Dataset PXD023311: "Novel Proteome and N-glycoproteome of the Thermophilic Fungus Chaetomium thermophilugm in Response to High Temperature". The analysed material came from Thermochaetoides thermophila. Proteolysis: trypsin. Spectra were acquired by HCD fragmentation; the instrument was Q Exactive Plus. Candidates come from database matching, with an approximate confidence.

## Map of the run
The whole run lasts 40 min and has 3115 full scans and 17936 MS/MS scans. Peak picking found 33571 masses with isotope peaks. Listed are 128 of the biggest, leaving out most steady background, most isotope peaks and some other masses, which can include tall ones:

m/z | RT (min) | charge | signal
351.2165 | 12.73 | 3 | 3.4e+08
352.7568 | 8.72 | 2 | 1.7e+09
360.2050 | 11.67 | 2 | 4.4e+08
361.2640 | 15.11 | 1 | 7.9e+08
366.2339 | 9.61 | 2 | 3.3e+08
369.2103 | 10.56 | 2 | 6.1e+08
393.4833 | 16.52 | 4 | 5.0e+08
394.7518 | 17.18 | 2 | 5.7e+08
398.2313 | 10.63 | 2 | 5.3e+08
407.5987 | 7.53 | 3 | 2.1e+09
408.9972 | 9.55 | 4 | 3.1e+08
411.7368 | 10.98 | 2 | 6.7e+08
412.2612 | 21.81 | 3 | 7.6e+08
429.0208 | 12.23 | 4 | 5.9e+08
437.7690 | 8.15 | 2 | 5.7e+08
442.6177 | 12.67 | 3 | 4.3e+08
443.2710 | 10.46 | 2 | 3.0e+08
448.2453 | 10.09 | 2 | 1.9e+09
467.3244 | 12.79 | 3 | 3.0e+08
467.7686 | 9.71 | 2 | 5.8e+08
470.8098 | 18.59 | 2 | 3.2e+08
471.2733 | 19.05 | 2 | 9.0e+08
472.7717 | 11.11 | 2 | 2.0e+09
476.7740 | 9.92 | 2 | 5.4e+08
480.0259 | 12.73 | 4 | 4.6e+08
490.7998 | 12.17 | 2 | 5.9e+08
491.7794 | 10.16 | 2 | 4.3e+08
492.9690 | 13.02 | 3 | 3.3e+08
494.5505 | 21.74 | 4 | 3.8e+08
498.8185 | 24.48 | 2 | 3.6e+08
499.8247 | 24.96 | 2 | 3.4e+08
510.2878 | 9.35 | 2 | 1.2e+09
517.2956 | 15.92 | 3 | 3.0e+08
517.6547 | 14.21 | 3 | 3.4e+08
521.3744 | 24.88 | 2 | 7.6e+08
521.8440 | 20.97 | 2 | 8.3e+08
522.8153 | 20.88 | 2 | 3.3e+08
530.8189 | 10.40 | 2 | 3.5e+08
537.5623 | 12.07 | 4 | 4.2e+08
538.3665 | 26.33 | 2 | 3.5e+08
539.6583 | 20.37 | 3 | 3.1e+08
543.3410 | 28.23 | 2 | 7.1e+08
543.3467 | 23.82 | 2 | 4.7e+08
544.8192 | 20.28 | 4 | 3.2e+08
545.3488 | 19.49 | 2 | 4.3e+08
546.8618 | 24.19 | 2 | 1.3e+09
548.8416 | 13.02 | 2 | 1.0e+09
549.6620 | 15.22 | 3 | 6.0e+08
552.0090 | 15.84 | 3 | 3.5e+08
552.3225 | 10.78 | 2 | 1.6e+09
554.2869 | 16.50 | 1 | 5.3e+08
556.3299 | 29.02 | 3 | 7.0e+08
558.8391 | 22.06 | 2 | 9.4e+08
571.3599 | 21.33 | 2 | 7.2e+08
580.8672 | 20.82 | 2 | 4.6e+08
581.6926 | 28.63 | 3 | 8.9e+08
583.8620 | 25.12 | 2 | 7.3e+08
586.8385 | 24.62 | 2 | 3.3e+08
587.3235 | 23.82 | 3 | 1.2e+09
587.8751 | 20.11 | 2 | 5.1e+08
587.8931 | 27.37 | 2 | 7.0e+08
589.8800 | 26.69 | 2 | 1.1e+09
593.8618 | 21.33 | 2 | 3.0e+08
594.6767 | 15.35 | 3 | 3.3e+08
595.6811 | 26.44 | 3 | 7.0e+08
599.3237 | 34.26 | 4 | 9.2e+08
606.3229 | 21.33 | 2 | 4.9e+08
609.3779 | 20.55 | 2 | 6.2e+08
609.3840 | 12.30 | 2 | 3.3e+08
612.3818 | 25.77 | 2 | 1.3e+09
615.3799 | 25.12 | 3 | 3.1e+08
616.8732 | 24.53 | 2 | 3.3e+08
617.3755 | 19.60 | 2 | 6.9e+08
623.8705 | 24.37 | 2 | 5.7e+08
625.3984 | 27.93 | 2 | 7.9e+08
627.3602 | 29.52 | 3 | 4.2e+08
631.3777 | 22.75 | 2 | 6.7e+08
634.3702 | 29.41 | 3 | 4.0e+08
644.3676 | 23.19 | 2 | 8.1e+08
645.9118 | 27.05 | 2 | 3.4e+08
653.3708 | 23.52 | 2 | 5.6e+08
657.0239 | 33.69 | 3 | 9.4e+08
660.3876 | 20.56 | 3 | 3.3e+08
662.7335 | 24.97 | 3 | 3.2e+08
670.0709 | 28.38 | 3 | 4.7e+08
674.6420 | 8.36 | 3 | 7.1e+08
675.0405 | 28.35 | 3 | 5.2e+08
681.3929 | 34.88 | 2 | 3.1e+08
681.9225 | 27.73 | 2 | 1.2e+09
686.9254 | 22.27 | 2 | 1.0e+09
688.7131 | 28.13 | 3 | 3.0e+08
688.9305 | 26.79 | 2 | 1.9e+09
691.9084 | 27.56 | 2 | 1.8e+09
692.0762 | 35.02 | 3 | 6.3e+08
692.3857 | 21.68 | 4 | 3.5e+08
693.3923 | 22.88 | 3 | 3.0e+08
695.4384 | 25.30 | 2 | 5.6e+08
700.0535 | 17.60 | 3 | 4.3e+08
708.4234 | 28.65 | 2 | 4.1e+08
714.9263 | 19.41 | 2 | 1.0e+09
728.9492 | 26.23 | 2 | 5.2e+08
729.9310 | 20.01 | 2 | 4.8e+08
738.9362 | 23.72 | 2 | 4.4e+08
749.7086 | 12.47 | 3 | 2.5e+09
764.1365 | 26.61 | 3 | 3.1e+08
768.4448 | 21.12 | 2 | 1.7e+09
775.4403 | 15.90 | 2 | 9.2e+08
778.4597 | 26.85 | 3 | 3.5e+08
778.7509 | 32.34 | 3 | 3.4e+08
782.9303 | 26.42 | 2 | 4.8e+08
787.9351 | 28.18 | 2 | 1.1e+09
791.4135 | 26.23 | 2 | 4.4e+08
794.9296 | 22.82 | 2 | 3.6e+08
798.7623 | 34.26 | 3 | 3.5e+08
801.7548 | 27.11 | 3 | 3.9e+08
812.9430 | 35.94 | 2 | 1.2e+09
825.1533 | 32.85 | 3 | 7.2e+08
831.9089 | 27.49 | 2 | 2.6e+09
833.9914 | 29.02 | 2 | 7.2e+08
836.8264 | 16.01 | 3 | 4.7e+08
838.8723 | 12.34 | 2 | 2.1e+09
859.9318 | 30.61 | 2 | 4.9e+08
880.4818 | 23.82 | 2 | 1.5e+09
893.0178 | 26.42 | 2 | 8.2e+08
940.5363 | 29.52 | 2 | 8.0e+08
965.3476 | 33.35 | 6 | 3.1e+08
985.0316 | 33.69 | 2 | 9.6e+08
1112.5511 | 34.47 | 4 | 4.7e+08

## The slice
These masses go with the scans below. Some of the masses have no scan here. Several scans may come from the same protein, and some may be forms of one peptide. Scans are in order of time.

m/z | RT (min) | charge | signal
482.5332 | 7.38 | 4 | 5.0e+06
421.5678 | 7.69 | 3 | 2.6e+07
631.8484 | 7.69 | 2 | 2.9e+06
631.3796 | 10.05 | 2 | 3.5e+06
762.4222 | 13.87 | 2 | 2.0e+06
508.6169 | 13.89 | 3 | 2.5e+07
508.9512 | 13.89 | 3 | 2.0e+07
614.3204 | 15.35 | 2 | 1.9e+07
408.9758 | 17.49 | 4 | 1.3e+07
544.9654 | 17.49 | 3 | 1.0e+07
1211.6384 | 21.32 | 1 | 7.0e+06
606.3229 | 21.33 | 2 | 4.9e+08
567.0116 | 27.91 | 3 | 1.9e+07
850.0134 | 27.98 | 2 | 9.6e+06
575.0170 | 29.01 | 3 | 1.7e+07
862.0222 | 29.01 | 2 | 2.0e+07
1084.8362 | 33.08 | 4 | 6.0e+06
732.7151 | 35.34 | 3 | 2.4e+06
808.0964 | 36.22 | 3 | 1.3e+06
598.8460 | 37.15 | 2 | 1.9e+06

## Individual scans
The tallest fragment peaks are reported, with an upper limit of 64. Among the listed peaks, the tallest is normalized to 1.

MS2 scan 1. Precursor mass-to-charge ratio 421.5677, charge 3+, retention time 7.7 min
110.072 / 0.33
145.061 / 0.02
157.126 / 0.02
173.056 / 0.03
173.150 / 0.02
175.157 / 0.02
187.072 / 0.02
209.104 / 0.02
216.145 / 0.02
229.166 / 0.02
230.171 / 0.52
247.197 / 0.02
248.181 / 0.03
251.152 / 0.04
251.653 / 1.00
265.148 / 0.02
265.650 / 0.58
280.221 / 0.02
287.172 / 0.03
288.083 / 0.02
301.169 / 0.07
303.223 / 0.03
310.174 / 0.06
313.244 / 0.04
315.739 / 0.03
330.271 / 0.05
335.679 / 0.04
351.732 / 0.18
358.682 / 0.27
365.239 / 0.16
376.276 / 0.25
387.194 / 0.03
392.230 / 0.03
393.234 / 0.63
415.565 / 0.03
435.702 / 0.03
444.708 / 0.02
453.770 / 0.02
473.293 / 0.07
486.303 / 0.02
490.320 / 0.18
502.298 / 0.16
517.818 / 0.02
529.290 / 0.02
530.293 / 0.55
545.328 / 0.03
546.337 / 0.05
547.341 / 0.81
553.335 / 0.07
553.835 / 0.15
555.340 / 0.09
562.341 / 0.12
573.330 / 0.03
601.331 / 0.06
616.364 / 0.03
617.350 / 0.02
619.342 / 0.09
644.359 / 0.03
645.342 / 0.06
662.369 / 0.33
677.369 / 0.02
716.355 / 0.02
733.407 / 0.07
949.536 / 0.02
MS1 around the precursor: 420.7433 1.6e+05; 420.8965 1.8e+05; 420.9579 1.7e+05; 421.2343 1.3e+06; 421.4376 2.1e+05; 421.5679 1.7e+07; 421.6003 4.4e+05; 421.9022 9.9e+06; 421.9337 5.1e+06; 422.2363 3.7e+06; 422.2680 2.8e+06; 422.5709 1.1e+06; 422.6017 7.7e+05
Peaks accounted for: {"y3": 547.34, "b1": 393.23, "b2++": 265.65, "b2": 530.29, "whole tag": 230.17, "y4": 662.37, "imm H": 110.07, "b4++": 358.68, "y1": 376.28, "y2": 490.32, "a2": 502.30, "a1": 365.24, "y5": 733.41, "b3++": 301.17, "y2-NH3": 473.29, "b3": 601.33, "y4-NH3": 645.34, "y4-H2O": 644.36, "b5++": 387.19, "int(N[Deamidated]G)": 173.06, "b6-NH3++": 435.70, "a3": 573.33, "parent-H2O+++": 415.57, "b4": 716.36, "int(N[Deamidated]G-CO)": 145.06, "int(HA)": 209.10, "int(AN[Deamidated])": 187.07}
Sequence: [TMT6plex]-YHAN[Deamidated]GNK[TMT6plex]
Match confidence: 0.99
Protein: Major facilitator superfamily (MFS) profile domain-containing protein (CTHT_0057310, G0SCI1, Chaetomium thermophilum)

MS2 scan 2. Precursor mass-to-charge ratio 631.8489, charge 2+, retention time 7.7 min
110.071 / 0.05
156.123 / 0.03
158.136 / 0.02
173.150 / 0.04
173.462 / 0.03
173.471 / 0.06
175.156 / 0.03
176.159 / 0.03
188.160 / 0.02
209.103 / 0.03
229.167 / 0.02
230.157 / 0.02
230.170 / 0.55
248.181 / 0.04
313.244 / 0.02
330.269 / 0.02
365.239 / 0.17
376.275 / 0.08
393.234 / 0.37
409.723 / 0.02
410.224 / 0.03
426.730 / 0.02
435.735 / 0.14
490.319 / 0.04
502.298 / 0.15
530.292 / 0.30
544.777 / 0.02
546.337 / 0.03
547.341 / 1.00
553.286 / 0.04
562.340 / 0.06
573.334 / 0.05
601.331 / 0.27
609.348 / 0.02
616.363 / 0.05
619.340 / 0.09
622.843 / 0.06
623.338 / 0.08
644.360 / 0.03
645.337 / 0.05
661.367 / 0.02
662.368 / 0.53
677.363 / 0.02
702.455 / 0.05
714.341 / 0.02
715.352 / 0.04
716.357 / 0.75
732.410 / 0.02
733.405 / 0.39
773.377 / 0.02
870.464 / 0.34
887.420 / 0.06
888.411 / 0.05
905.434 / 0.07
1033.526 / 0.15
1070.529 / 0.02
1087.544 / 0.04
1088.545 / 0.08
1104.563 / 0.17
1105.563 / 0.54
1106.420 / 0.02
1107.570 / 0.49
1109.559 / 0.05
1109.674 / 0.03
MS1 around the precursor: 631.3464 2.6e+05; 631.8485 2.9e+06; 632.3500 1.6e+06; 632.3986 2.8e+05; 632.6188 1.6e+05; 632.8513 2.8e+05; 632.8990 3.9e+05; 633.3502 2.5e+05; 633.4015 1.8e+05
Same neutral mass as scan 1, at another charge and at about the same time. Shared peaks include that scan's b2, b3, b4, y1, y2, y3, y4 and y5.
Peaks accounted for: {"y3": 547.34, "b4": 716.36, "whole tag": 230.17, "y4": 662.37, "y5": 733.41, "b1": 393.23, "y6": 870.46, "b2": 530.29, "b3": 601.33, "a1": 365.24, "a2": 502.30, "y6++": 435.74, "y1": 376.28, "parent-NH3++": 623.34, "b6": 887.42, "parent-H2O++": 622.84, "imm H": 110.07, "a3": 573.33, "y4-NH3": 645.34, "y2": 490.32, "int(HA)": 209.10, "y4-H2O": 644.36, "b5": 773.38}
Sequence: [TMT6plex]-YHAN[Deamidated]GNK[TMT6plex]
Match confidence: 0.99
Protein: Major facilitator superfamily (MFS) profile domain-containing protein (CTHT_0057310, G0SCI1, Chaetomium thermophilum)

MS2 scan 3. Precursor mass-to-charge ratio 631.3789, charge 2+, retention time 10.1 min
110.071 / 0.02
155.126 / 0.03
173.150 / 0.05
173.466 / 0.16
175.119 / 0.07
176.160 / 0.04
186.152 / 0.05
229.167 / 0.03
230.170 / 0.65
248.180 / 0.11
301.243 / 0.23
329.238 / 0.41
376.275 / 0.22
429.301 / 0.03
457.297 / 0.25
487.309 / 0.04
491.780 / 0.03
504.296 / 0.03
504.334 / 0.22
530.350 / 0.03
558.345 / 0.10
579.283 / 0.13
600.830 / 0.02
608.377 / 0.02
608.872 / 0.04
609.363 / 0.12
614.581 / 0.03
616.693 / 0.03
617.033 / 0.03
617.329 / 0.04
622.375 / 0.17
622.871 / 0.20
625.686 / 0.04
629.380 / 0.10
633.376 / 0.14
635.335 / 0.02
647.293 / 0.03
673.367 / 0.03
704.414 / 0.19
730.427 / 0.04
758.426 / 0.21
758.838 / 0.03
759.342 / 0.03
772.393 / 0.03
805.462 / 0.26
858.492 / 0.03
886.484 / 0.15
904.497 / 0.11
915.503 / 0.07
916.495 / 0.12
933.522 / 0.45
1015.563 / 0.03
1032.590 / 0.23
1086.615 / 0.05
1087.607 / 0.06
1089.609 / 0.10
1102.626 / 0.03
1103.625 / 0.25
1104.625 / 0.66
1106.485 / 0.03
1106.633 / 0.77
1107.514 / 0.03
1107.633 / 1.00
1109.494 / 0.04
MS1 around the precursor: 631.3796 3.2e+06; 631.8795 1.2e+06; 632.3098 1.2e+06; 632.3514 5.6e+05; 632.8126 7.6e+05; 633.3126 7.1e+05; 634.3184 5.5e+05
Peaks accounted for: {"whole tag": 230.17, "y6": 933.52, "b1": 329.24, "y5": 805.46, "b2": 457.30, "a1": 301.24, "y1": 376.28, "y2": 504.33, "b5": 758.43, "parent-NH3++": 622.87, "y4": 704.41, "parent-H2O++": 622.38, "b6": 886.48, "y3": 633.38, "y6-NH3": 916.50, "b3": 558.35, "b4": 629.38, "y6-H2O": 915.50, "y2-NH3": 487.31, "a5": 730.43, "a3": 530.35, "a2": 429.30, "a6": 858.49}
Sequence: [TMT6plex]-VQTAEQK[TMT6plex]
Match confidence: 0.99
Protein: UPF0045 protein ECM15-like protein (CTHT_0024790, G0S5M4, Chaetomium thermophilum)

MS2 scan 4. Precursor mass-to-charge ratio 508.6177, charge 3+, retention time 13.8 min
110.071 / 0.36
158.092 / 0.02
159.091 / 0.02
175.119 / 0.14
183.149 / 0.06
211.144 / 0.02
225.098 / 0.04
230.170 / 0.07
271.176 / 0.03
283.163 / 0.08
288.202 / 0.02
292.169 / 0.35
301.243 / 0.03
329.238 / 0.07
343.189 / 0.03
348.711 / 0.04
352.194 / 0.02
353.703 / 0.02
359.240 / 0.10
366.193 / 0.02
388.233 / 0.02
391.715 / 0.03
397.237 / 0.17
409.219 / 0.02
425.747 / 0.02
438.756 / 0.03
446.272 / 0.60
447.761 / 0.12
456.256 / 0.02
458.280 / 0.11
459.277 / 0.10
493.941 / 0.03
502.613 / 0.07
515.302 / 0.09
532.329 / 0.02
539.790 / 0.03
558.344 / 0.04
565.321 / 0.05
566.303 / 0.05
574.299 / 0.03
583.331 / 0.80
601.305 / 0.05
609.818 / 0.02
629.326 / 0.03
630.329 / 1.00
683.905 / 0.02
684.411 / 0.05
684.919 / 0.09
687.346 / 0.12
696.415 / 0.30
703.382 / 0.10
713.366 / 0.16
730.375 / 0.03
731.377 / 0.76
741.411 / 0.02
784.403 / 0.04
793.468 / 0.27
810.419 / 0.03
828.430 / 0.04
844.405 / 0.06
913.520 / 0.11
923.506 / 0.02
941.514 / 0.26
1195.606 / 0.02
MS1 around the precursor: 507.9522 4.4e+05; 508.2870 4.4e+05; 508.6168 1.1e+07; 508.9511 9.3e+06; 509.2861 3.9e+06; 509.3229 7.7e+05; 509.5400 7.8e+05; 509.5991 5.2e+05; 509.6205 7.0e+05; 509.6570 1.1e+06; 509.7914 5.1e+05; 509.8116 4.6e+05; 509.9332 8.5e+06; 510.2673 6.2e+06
Peaks accounted for: {"b4": 630.33, "y5": 583.33, "b5": 731.38, "y4": 446.27, "imm H": 110.07, "y5++": 292.17, "y6": 696.42, "y7": 793.47, "b7": 941.51, "y7++": 397.24, "b5-H2O": 713.37, "y1": 175.12, "y8++": 447.76, "a7": 913.52, "b2": 458.28, "y3": 359.24, "a5": 703.38, "b3": 515.30, "y5-H2O++": 283.16, "parent-H2O+++": 502.61, "whole tag": 230.17, "b1": 329.24, "int(PL-CO)": 183.15, "y5-H2O": 565.32, "y5-NH3": 566.30, "b6": 828.43, "y6++": 348.71, "int(HS)": 225.10, "y2-NH3": 271.18, "a1": 301.24, "b6-H2O": 810.42, "b9-H2O++": 574.30, "y8-H2O++": 438.76, "b8++": 539.79, "b10-H2O++": 609.82, "y7-H2O++": 388.23, "int(LHSA)": 409.22, "y2": 288.20, "int(PL)": 211.14, "y1-NH3": 158.09, "y11": 1195.61, "b7-H2O": 923.51}
Sequence: [TMT6plex]-VEGDTPLHSAIR
Match confidence: 0.99
Protein: Putative ankyrin repeat protein (CTHT_0015010, G0S1V9, Chaetomium thermophilum)

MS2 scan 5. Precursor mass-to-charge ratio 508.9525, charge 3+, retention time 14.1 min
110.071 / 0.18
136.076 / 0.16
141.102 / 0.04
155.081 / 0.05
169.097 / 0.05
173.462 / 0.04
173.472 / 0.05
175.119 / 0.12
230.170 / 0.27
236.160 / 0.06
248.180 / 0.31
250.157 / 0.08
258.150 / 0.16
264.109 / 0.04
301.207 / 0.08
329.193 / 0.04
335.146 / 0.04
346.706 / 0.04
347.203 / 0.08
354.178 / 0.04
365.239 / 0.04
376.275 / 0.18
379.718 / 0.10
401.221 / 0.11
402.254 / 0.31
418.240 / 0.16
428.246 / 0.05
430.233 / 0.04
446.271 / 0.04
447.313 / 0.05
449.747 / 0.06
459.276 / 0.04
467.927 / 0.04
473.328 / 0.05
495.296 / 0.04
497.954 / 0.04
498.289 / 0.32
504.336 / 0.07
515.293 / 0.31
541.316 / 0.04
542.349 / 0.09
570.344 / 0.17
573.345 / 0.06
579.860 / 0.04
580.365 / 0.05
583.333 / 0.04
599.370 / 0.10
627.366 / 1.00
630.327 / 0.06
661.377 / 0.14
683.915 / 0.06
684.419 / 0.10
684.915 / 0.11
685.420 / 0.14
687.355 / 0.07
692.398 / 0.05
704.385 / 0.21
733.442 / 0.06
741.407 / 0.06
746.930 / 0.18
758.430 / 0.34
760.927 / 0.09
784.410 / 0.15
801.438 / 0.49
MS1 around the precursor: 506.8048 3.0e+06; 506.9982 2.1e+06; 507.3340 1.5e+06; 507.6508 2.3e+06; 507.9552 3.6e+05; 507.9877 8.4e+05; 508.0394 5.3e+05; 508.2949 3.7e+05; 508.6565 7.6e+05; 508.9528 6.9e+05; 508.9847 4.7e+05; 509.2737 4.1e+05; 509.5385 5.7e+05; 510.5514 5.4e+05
Peaks accounted for: {"whole tag": 230.17, "imm H": 110.07, "y1": 175.12, "b4": 630.33, "y5": 583.33, "y4": 446.27}
Sequence: [TMT6plex]-VEGDTPLHSAIR picked at isotope +1
Match confidence: 0.65
Protein: Putative ankyrin repeat protein (CTHT_0015010, G0S1V9, Chaetomium thermophilum), if the peptide is right

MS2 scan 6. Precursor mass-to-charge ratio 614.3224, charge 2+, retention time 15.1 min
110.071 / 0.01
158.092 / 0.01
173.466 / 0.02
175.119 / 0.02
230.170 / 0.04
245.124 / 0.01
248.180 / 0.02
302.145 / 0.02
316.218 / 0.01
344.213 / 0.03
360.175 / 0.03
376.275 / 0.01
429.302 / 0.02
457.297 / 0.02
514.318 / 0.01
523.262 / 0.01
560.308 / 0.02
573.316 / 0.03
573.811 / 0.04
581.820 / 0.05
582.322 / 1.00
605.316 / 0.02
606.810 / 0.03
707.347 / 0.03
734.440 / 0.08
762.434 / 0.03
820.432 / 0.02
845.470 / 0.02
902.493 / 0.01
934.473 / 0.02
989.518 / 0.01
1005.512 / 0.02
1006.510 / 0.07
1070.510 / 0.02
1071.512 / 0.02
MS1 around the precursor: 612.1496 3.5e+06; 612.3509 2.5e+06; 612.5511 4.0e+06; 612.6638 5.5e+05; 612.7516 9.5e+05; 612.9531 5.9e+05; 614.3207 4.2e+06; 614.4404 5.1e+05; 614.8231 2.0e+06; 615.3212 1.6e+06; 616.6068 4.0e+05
Peaks accounted for: {"parent-CH4SO++": 582.32, "a5": 734.44, "whole tag": 230.17, "b1": 344.21, "b5": 762.43, "y7-CH4SO": 707.35, "y1": 175.12, "y8-CH4SO": 820.43, "b6-CH4SO": 845.47, "parent-H2O++": 605.32, "b2": 457.30, "a2": 429.30, "y3-NH3": 302.15, "a1": 316.22, "y2-NH3": 245.12, "b7-CH4SO": 902.49, "b8-CH4SO": 989.52, "b3": 514.32, "y1-NH3": 158.09}
Sequence: [TMT6plex]-NLGTFM[Oxidation]GSR
Match confidence: 0.90
Protein: Major facilitator superfamily (MFS) profile domain-containing protein (CTHT_0057310, G0SCI1, Chaetomium thermophilum)

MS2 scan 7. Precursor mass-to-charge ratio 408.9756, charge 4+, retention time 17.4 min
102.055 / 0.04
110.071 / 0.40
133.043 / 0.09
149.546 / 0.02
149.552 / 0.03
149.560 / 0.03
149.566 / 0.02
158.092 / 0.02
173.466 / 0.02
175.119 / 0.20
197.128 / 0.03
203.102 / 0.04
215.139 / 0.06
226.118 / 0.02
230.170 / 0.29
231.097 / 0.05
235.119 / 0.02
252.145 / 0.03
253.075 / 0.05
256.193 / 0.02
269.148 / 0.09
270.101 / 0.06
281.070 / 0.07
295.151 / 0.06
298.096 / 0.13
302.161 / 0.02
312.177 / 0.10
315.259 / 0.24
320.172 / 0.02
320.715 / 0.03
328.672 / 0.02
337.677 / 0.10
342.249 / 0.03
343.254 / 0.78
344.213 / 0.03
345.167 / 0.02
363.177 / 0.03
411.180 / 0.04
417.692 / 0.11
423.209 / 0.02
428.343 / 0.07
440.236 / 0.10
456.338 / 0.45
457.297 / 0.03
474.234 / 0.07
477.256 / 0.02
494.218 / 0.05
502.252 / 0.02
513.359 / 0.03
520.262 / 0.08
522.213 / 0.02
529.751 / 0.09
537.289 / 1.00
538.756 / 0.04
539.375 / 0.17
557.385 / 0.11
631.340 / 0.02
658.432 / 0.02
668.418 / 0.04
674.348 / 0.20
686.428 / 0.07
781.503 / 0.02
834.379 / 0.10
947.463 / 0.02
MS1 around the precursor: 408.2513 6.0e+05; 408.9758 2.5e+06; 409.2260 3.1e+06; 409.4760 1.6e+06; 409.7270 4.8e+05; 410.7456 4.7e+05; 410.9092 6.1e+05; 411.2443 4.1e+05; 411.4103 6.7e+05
Peaks accounted for: {"y4": 537.29, "b1": 343.25, "b2": 456.34, "imm H": 110.07, "whole tag": 230.17, "a1": 315.26, "y1": 175.12, "y5": 674.35, "b3-H2O": 539.38, "int(C[Carbamidomethyl]H)": 298.10, "y6++": 417.69, "b3": 557.39, "y5++": 337.68, "y3": 440.24, "y6": 834.38, "y2": 312.18, "y8-H2O++": 529.75, "y4++": 269.15, "imm C(cam)": 133.04, "y4-NH3": 520.26, "y7++": 474.23, "b4": 686.43, "a2": 428.34, "int(LT)": 215.14, "int(C[Carbamidomethyl]H-CO)": 270.10, "y2-NH3": 295.15, "int(TE)": 231.10, "b4-H2O": 668.42, "int(TE-CO)": 203.10, "imm E": 102.06, "y8++": 538.76, "int(LC[Carbamidomethyl]H)": 411.18, "int(HPQ)": 363.18, "int(LT-H2O)": 197.13, "y3-NH3": 423.21, "a4": 658.43, "int(PQ)": 226.12, "y7": 947.46, "b5-H2O": 781.50, "int(HP)": 235.12, "y1-NH3": 158.09}
Sequence: [TMT6plex]-LLTELC[Carbamidomethyl]HPQHR
Match confidence: 0.85
Alternative assignments: [TMT6plex]-LLTEIC[Carbamidomethyl]HPQHR, 0.15
Protein: Major facilitator superfamily (MFS) profile domain-containing protein (CTHT_0057310, G0SCI1, Chaetomium thermophilum)

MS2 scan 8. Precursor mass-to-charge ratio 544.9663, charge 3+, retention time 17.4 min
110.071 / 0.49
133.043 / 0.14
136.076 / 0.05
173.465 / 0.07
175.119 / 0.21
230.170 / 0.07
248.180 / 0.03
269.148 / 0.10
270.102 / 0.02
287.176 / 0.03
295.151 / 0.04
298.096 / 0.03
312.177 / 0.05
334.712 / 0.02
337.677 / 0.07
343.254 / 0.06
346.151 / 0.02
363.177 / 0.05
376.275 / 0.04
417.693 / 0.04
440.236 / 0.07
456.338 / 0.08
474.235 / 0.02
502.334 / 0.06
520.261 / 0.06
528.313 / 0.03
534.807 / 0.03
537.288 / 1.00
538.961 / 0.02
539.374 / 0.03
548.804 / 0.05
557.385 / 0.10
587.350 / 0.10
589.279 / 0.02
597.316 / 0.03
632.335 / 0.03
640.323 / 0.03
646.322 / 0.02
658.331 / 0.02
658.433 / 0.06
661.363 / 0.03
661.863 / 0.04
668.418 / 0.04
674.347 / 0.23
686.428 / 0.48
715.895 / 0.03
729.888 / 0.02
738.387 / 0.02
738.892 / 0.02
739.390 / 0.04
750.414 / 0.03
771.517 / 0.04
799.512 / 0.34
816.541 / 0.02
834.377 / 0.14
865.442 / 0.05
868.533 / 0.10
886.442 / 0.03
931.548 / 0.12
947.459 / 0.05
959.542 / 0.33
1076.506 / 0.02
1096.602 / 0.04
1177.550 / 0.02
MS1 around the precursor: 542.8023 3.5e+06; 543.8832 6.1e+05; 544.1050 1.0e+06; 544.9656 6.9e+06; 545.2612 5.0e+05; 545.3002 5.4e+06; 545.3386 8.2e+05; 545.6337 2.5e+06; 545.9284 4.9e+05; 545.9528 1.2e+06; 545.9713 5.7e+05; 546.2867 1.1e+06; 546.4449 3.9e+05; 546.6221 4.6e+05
Same neutral mass as scan 7, at another charge and at about the same time. The peaks in common include scan 7's y4, y4++, y5, y5++, y6, y6++, y7 and y7++.
Peaks accounted for: {"y4": 537.29, "imm H": 110.07, "b4": 686.43, "b5": 799.51, "b6": 959.54, "y5": 674.35, "y1": 175.12, "imm C(cam)": 133.04, "y6": 834.38, "a6": 931.55, "b3": 557.39, "y4++": 269.15, "b2": 456.34, "whole tag": 230.17, "y5++": 337.68, "y3": 440.24, "y4-NH3": 520.26, "b1": 343.25, "a4": 658.43, "y2": 312.18, "int(HPQ)": 363.18, "b7++": 548.80, "y7": 947.46, "y6++": 417.69, "b9++ isotope": 661.86, "b7": 1096.60, "a5": 771.52, "b4-H2O": 668.42, "y2-NH3": 295.15, "b3-H2O": 539.37, "b9++": 661.36, "int(C[Carbamidomethyl]H)": 298.10, "b10++": 729.89, "y7++": 474.24, "int(C[Carbamidomethyl]H-CO)": 270.10, "y9": 1177.55, "y8": 1076.51, "y9++": 589.28, "parent-H2O+++": 538.96}
Sequence: [TMT6plex]-LLTELC[Carbamidomethyl]HPQHR
Match confidence: 0.85
Alternative assignments: [TMT6plex]-LLTEIC[Carbamidomethyl]HPQHR, 0.15
Protein: Major facilitator superfamily (MFS) profile domain-containing protein (CTHT_0057310, G0SCI1, Chaetomium thermophilum)

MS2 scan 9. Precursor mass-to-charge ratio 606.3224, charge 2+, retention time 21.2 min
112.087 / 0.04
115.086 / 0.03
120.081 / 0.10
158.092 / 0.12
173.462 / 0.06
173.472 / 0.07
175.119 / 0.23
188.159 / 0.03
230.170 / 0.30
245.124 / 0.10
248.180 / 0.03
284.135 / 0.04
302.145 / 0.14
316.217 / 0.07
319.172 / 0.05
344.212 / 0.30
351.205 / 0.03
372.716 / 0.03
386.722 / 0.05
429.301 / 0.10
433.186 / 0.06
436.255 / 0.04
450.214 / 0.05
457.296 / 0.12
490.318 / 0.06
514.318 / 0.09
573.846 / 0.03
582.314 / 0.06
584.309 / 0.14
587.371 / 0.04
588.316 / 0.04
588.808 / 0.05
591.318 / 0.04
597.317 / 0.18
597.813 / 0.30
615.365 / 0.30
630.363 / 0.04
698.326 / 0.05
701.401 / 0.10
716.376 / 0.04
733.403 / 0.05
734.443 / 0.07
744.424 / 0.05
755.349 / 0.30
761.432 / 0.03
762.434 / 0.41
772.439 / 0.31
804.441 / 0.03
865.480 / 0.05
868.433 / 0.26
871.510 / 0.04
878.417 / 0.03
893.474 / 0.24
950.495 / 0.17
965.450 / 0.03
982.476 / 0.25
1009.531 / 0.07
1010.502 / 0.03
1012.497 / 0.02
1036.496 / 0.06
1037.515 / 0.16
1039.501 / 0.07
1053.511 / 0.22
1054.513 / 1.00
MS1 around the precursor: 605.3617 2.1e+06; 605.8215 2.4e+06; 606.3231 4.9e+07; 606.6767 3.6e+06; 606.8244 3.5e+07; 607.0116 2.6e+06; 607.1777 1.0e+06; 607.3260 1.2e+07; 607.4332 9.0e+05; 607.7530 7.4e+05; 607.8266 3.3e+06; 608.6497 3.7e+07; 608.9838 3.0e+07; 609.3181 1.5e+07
Against scan 6, this peptide measures about 16.00 Da lighter. Recurring here: scan 6's b1, b2, b3, b5 and y1.
Peaks accounted for: {"b5": 762.43, "whole tag": 230.17, "b1": 344.21, "y7": 755.35, "parent-NH3++": 597.81, "b4": 615.37, "y8": 868.43, "b6": 893.47, "y1": 175.12, "parent-H2O++": 597.32, "b7": 950.50, "y3-NH3": 302.15, "y1-NH3": 158.09, "b2": 457.30, "imm F": 120.08, "y2-NH3": 245.12, "a2": 429.30, "b3": 514.32, "a1": 316.22, "a5": 734.44, "y4-NH3": 433.19, "a6": 865.48, "y6": 698.33, "b5-H2O": 744.42, "y3": 319.17, "y4": 450.21, "imm R-NH3": 112.09, "a4": 587.37}
Sequence: [TMT6plex]-NLGTFMGSR
Match confidence: 0.99
Protein: Major facilitator superfamily (MFS) profile domain-containing protein (CTHT_0057310, G0SCI1, Chaetomium thermophilum)

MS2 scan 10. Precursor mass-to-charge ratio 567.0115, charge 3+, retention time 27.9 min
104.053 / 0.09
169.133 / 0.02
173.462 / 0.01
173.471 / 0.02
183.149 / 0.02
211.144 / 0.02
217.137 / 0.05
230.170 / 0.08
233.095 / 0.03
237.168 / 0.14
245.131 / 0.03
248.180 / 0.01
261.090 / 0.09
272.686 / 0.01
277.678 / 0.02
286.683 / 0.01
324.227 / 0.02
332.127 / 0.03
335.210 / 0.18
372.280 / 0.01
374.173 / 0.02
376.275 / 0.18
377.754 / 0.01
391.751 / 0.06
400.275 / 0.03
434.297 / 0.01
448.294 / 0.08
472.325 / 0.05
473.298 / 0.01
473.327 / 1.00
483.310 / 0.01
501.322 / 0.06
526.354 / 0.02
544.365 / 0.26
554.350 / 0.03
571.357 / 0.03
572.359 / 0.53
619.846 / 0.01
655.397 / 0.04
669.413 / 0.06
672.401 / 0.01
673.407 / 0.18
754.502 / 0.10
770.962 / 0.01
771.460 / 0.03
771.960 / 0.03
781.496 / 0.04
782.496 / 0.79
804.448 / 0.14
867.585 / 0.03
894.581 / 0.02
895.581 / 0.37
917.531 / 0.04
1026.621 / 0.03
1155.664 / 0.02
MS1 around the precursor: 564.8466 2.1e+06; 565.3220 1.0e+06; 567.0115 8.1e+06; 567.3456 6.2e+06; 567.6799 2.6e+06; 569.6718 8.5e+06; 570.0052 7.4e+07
Peaks accounted for: {"y2": 473.33, "b6": 782.50, "b4": 572.36, "b7": 895.58, "y3": 544.37, "y1": 376.28, "y4": 673.41, "y2++": 237.17, "y5": 804.45, "a6": 754.50, "int(ME)": 261.09, "imm M": 104.05, "whole tag": 230.17, "b3": 501.32, "b5": 669.41, "int(LM-CO)": 217.14, "y4-H2O": 655.40, "y6": 917.53, "b2": 400.28, "a7": 867.59, "int(LM)": 245.13, "int(ME-CO)": 233.10, "b8": 1026.62, "b4-H2O": 554.35, "int(MEA)": 332.13, "int(PI-CO)": 183.15, "int(LME)": 374.17, "int(PI)": 211.14, "b9": 1155.66, "y3-H2O": 526.35, "int(PIL)": 324.23, "b3-H2O": 483.31, "a2": 372.28, "y3++": 272.69}
Sequence: [TMT6plex]-GITAPILMEAPK[TMT6plex]
Match confidence: 0.99
Protein: Putative mitochondrial 2-oxodicarboxylate carrier protein (CTHT_0042330, G0SAH7, Chaetomium thermophilum)

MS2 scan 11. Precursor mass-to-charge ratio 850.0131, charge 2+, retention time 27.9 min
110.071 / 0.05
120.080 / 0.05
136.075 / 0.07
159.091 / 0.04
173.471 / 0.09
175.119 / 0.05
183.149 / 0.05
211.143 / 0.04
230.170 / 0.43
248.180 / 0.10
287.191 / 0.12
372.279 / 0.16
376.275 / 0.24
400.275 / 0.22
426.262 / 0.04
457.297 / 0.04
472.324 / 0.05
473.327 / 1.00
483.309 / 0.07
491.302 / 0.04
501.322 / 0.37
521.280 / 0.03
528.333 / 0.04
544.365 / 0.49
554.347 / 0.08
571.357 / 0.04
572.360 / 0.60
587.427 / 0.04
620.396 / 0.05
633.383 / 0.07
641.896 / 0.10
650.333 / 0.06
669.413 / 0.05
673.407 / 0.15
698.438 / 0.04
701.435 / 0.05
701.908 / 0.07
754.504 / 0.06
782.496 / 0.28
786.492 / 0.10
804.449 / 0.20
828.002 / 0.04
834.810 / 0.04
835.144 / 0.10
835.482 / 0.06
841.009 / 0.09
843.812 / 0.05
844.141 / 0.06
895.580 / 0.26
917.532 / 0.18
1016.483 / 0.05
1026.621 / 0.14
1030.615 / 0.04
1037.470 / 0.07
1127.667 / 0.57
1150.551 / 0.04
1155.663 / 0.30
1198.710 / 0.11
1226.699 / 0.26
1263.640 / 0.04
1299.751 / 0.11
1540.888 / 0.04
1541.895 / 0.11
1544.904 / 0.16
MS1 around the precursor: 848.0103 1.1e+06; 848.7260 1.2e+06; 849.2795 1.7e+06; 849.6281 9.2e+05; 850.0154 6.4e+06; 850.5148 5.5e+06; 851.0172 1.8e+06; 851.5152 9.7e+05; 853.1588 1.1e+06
Same neutral mass as scan 10, at another charge and at about the same time. Shared peaks include scan 10's b8, b9, y1, y2, y3, y4, y5 and y6.
Peaks accounted for: {"y2": 473.33, "b4": 572.36, "y8": 1127.67, "y3": 544.37, "whole tag": 230.17, "b3": 501.32, "b9": 1155.66, "b6": 782.50, "b10": 1226.70, "b7": 895.58, "y1": 376.28, "b2": 400.28, "y5": 804.45, "y6": 917.53, "a2": 372.28, "y4": 673.41, "b8": 1026.62, "b1": 287.19, "y10": 1299.75, "y9": 1198.71, "parent-H2O++": 841.01, "b4-H2O": 554.35, "b3-H2O": 483.31, "a6": 754.50, "int(PI-CO)": 183.15, "b5": 669.41, "y7": 1030.62, "int(PI)": 211.14}
Sequence: [TMT6plex]-GITAPILMEAPK[TMT6plex]
Match confidence: 0.99
Protein: Putative mitochondrial 2-oxodicarboxylate carrier protein (CTHT_0042330, G0SAH7, Chaetomium thermophilum)

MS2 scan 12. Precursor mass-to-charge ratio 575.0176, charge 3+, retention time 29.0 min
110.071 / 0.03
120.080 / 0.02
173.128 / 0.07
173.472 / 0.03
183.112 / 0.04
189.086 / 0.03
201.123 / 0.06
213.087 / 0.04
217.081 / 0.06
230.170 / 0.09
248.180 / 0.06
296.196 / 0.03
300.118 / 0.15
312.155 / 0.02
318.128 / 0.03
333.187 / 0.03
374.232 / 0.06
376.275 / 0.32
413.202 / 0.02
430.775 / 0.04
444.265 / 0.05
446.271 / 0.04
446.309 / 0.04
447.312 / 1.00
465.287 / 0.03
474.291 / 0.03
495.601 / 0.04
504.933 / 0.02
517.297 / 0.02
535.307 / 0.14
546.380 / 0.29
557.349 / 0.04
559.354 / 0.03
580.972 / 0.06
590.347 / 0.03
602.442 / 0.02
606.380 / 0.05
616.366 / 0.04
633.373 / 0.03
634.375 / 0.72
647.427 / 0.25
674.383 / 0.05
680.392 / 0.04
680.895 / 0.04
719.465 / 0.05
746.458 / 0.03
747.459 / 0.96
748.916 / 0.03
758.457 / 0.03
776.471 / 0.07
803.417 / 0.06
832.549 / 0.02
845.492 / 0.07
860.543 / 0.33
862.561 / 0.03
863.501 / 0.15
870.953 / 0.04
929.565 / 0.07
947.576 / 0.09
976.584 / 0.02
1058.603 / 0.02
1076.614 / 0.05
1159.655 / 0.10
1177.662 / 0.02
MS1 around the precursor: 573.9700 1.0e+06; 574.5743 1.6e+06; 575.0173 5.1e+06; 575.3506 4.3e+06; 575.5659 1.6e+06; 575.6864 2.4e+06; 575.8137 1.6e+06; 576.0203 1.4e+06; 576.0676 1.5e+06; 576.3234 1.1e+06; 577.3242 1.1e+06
Peaks accounted for: {"y2": 447.31, "b5": 747.46, "b4": 634.38, "b6": 860.54, "y1": 376.28, "y3": 546.38, "y4": 647.43, "y6": 863.50, "int(SET-H2O)": 300.12, "b3": 535.31, "b9-H2O": 1159.66, "whole tag": 230.17, "b7": 947.58, "y5": 776.47, "y6-H2O": 845.49, "b7-H2O": 929.57, "int(TV-CO)": 173.13, "int(SE)": 217.08, "int(TV)": 201.12, "a4": 606.38, "a5": 719.47, "b8": 1076.61, "int(TV-H2O)": 183.11, "b4-H2O": 616.37, "y5-H2O": 758.46, "int(SET)": 318.13, "int(SE-CO)": 189.09, "y7": 976.58, "b8-H2O": 1058.60, "b3-H2O": 517.30, "a6": 832.55, "imm F": 120.08, "b9": 1177.66}
Sequence: [TMT6plex]-FGTVIISETVAK[TMT6plex]
Match confidence: 0.99
Protein: thioredoxin-disulfide reductase (NADPH) (CTHT_0059240, G0SD78, Chaetomium thermophilum)

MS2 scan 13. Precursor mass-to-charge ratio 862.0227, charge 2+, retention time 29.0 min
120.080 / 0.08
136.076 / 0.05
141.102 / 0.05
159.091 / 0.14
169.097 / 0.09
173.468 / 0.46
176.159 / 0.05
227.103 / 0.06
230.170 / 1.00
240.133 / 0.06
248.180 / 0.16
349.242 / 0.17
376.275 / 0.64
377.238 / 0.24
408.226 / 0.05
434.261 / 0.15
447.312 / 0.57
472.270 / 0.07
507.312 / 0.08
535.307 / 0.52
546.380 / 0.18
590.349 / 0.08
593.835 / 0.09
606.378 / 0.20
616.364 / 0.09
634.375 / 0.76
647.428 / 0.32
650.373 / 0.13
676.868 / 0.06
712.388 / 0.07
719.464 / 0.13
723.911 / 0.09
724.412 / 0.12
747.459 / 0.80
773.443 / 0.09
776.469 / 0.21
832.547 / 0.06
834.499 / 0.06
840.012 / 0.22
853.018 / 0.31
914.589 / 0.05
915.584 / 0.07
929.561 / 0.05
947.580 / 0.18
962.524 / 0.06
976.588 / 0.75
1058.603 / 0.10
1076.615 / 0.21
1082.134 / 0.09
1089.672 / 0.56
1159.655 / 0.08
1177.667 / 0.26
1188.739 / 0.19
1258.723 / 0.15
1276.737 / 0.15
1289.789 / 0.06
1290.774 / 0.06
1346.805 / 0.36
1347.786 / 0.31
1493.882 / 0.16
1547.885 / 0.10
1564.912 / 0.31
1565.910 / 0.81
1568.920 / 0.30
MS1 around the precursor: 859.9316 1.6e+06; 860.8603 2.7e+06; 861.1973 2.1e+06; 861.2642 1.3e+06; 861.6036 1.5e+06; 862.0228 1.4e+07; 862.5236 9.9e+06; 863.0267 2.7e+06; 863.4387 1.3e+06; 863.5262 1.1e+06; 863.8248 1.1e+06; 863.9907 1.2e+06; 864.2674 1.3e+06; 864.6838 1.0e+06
The same neutral mass as scan 12, in a different charge state and at about the same time. Shared peaks include that scan's b8, b9, y1, y2, y3, y4, y5 and y7.
Peaks accounted for: {"whole tag": 230.17, "b5": 747.46, "b4": 634.38, "y7": 976.59, "y1": 376.28, "y2": 447.31, "y8": 1089.67, "b3": 535.31, "y11": 1346.81, "y4": 647.43, "parent-H2O++": 853.02, "b9": 1177.67, "b1": 377.24, "b8": 1076.62, "y5": 776.47, "a4": 606.38, "y9": 1188.74, "y3": 546.38, "b7": 947.58, "a1": 349.24, "b2": 434.26, "b10": 1276.74, "b10-H2O": 1258.72, "a5": 719.46, "b8-H2O": 1058.60, "b4-H2O": 616.36, "a3": 507.31, "b9-H2O": 1159.66, "imm F": 120.08, "y10": 1289.79, "b7-H2O": 929.56}
Sequence: [TMT6plex]-FGTVIISETVAK[TMT6plex]
Match confidence: 0.99
Protein: thioredoxin-disulfide reductase (NADPH) (CTHT_0059240, G0SD78, Chaetomium thermophilum)

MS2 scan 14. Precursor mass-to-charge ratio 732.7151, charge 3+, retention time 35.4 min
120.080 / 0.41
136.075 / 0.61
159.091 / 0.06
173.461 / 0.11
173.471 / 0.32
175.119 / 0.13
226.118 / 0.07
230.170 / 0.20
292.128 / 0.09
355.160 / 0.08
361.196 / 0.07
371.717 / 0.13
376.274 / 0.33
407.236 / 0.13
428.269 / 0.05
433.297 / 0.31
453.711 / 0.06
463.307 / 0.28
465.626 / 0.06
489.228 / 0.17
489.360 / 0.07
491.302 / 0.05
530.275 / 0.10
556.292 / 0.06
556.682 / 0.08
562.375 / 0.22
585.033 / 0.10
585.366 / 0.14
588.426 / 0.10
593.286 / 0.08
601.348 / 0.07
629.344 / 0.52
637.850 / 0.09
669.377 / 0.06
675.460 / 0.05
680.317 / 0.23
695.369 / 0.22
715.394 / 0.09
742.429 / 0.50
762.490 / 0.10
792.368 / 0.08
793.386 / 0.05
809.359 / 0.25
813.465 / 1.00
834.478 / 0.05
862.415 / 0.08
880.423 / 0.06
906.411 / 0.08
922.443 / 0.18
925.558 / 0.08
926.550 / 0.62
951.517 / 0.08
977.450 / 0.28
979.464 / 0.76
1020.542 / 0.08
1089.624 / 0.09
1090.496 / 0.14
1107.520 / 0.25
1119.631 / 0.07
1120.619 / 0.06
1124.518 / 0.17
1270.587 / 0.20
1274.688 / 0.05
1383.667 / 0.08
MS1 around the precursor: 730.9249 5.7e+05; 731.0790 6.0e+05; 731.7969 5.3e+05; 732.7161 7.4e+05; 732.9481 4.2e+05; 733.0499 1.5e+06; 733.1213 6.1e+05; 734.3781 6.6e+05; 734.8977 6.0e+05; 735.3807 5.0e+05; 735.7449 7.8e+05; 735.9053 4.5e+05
Peaks accounted for: {"b6": 813.47, "y8": 979.46, "b7": 926.55, "imm Y": 136.08, "b4": 629.34, "b5": 742.43, "y9": 1107.52, "y6": 809.36, "y5": 680.32, "y10": 1270.59, "whole tag": 230.17, "y7": 922.44, "y9-NH3": 1090.50, "y1": 175.12, "b3": 530.28, "int(YQ)": 292.13, "y4": 593.29, "y11": 1383.67, "a4": 601.35, "y2": 361.20, "y14+++": 556.29, "imm W": 159.09, "b10": 1274.69}
Sequence: [TMT6plex]-NEGVLALYQGLESTMWR
Match confidence: 0.99
Protein: Putative mitochondrial 2-oxodicarboxylate carrier protein (CTHT_0042330, G0SAH7, Chaetomium thermophilum)

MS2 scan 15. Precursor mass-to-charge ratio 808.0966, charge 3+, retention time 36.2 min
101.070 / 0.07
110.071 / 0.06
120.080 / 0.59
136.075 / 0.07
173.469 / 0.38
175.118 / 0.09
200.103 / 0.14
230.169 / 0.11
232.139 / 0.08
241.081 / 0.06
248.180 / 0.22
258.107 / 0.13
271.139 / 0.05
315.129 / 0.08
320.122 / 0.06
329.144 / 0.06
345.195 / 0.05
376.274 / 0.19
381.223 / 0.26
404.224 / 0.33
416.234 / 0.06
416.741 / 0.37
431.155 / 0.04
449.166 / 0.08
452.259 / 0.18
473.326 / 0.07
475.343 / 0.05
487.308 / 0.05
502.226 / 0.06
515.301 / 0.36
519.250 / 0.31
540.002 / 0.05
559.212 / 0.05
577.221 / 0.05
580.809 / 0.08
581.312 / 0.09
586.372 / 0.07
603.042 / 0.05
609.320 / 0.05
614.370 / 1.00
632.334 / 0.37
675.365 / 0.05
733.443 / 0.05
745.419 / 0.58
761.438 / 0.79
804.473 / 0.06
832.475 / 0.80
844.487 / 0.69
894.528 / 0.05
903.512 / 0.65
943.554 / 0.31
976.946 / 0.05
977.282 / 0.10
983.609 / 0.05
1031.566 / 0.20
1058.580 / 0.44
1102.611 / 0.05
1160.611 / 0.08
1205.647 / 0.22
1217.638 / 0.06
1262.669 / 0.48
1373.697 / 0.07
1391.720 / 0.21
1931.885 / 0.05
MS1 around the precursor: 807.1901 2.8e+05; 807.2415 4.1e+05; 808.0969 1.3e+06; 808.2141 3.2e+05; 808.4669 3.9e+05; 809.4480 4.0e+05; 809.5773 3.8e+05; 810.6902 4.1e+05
Peaks accounted for: {"b4": 614.37, "b6": 832.48, "b5": 761.44, "y8": 844.49, "b7": 903.51, "imm F": 120.08, "y7": 745.42, "y12": 1262.67, "y10": 1058.58, "y6": 632.33, "b3": 515.30, "y4": 404.22, "y9": 943.55, "y5": 519.25, "y11": 1205.65, "y13": 1391.72, "b8": 1031.57, "int(AQ)": 200.10, "int(QE)": 258.11, "whole tag": 230.17, "y1": 175.12, "y2": 232.14, "int(QEG)": 315.13, "b9": 1160.61, "int(EGFD)": 449.17, "imm Q": 101.07, "y13-H2O": 1373.70, "a4": 586.37, "b10": 1217.64, "b2": 416.23, "int(AQE)": 329.14, "int(GFD)": 320.12, "y5-NH3": 502.23, "a5": 733.44, "int(AAQ)": 271.14, "a3": 487.31, "b1": 345.20}
Sequence: [TMT6plex]-DAVVFAAQEGFDVVLIDTAGR
Match confidence: 0.99
Protein: Serine/threonine-protein kinase MEC1 (CTHT_0014570, G0S1R8, Chaetomium thermophilum)

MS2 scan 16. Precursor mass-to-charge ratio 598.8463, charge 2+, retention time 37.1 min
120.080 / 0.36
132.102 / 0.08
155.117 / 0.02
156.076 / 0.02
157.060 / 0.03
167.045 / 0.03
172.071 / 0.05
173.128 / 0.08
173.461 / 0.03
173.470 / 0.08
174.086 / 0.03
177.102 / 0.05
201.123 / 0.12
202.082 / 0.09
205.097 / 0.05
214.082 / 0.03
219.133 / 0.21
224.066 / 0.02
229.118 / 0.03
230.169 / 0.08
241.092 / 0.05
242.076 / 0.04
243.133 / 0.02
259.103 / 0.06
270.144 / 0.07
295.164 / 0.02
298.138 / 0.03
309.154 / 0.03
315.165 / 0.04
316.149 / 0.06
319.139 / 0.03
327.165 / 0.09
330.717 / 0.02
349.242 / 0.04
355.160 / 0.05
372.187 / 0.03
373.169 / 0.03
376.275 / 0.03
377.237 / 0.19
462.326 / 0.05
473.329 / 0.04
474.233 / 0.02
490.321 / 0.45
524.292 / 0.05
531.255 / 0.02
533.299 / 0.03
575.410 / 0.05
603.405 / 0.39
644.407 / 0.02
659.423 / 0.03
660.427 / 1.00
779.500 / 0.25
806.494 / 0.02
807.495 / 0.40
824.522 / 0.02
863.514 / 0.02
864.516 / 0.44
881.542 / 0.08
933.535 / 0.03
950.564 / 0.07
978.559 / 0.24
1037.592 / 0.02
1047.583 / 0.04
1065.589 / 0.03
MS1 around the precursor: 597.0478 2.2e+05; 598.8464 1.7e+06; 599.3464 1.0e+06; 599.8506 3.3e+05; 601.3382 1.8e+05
Peaks accounted for: {"b4": 660.43, "b2": 490.32, "b6": 864.52, "b5": 807.50, "b3": 603.41, "imm F": 120.08, "a5": 779.50, "b7": 978.56, "y2": 219.13, "b1": 377.24, "y2-H2O": 201.12, "int(NS)": 202.08, "y1": 132.10, "whole tag": 230.17, "a7": 950.56, "y3-NH3": 316.15, "int(GNS)": 259.10, "int(GN)": 172.07, "int(GF)": 205.10, "int(GF-CO)": 177.10, "a2": 462.33, "int(GNS-H2O)": 241.09, "a3": 575.41, "a1": 349.24, "y3-H2O": 315.17, "b8-H2O": 1047.58, "y4-H2O": 372.19, "b8": 1065.59, "y4-NH3": 373.17, "int(NS-CO)": 174.09, "int(FGN)": 319.14, "a8": 1037.59}
Sequence: [TMT6plex]-FLLGFGNSL
Match confidence: 0.85
Alternative assignments: [TMT6plex]-FILGFGNSL, 0.15
Protein: Major facilitator superfamily (MFS) profile domain-containing protein (CTHT_0057310, G0SCI1, Chaetomium thermophilum)

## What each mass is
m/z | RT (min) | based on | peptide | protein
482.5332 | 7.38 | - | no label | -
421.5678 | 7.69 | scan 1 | [TMT6plex]-YHAN[Deamidated]GNK[TMT6plex] | Major facilitator superfamily (MFS) profile domain-containing protein (G0SCI1)
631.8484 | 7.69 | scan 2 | [TMT6plex]-YHAN[Deamidated]GNK[TMT6plex] | Major facilitator superfamily (MFS) profile domain-containing protein (G0SCI1)
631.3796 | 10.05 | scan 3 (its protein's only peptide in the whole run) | [TMT6plex]-VQTAEQK[TMT6plex] | UPF0045 protein ECM15-like protein (G0S5M4) (rests on one peptide)
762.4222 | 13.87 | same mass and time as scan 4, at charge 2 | [TMT6plex]-VEGDTPLHSAIR | Putative ankyrin repeat protein (G0S1V9)
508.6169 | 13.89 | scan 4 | [TMT6plex]-VEGDTPLHSAIR | Putative ankyrin repeat protein (G0S1V9)
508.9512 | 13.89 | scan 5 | [TMT6plex]-VEGDTPLHSAIR picked at isotope +1 (uncertain) | Putative ankyrin repeat protein (G0S1V9), if the peptide is right
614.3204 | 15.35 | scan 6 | [TMT6plex]-NLGTFM[Oxidation]GSR | Major facilitator superfamily (MFS) profile domain-containing protein (G0SCI1)
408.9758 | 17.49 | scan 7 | [TMT6plex]-LLTELC[Carbamidomethyl]HPQHR | Major facilitator superfamily (MFS) profile domain-containing protein (G0SCI1)
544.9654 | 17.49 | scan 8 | [TMT6plex]-LLTELC[Carbamidomethyl]HPQHR | Major facilitator superfamily (MFS) profile domain-containing protein (G0SCI1)
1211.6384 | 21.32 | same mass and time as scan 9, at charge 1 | [TMT6plex]-NLGTFMGSR | Major facilitator superfamily (MFS) profile domain-containing protein (G0SCI1)
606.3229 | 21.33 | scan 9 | [TMT6plex]-NLGTFMGSR | Major facilitator superfamily (MFS) profile domain-containing protein (G0SCI1)
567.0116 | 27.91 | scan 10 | [TMT6plex]-GITAPILMEAPK[TMT6plex] | Putative mitochondrial 2-oxodicarboxylate carrier protein (G0SAH7)
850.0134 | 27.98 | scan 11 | [TMT6plex]-GITAPILMEAPK[TMT6plex] | Putative mitochondrial 2-oxodicarboxylate carrier protein (G0SAH7)
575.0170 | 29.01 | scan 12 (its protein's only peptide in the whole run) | [TMT6plex]-FGTVIISETVAK[TMT6plex] | thioredoxin-disulfide reductase (NADPH) (G0SD78) (rests on one peptide)
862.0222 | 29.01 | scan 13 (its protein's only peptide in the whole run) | [TMT6plex]-FGTVIISETVAK[TMT6plex] | thioredoxin-disulfide reductase (NADPH) (G0SD78) (rests on one peptide)
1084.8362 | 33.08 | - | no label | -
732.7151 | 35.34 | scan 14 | [TMT6plex]-NEGVLALYQGLESTMWR | Putative mitochondrial 2-oxodicarboxylate carrier protein (G0SAH7)
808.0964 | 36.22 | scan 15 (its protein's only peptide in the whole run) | [TMT6plex]-DAVVFAAQEGFDVVLIDTAGR | Serine/threonine-protein kinase MEC1 (G0S1R8) (rests on one peptide)
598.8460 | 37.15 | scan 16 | [TMT6plex]-FLLGFGNSL | Major facilitator superfamily (MFS) profile domain-containing protein (G0SCI1)

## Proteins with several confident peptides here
- Scans 1, 2, 6, 7, 8, 9 and 16: 4 peptides of Major facilitator superfamily (MFS) profile domain-containing protein (CTHT_0057310, G0SCI1, Chaetomium thermophilum). These scans cover residues 126-143, 151-161 and 239-245 of its 512 residues.
- Scans 10, 11 and 14: 2 peptides of Putative mitochondrial 2-oxodicarboxylate carrier protein (CTHT_0042330, G0SAH7, Chaetomium thermophilum). These scans cover residues 70-81 and 157-173 of its 299 residues.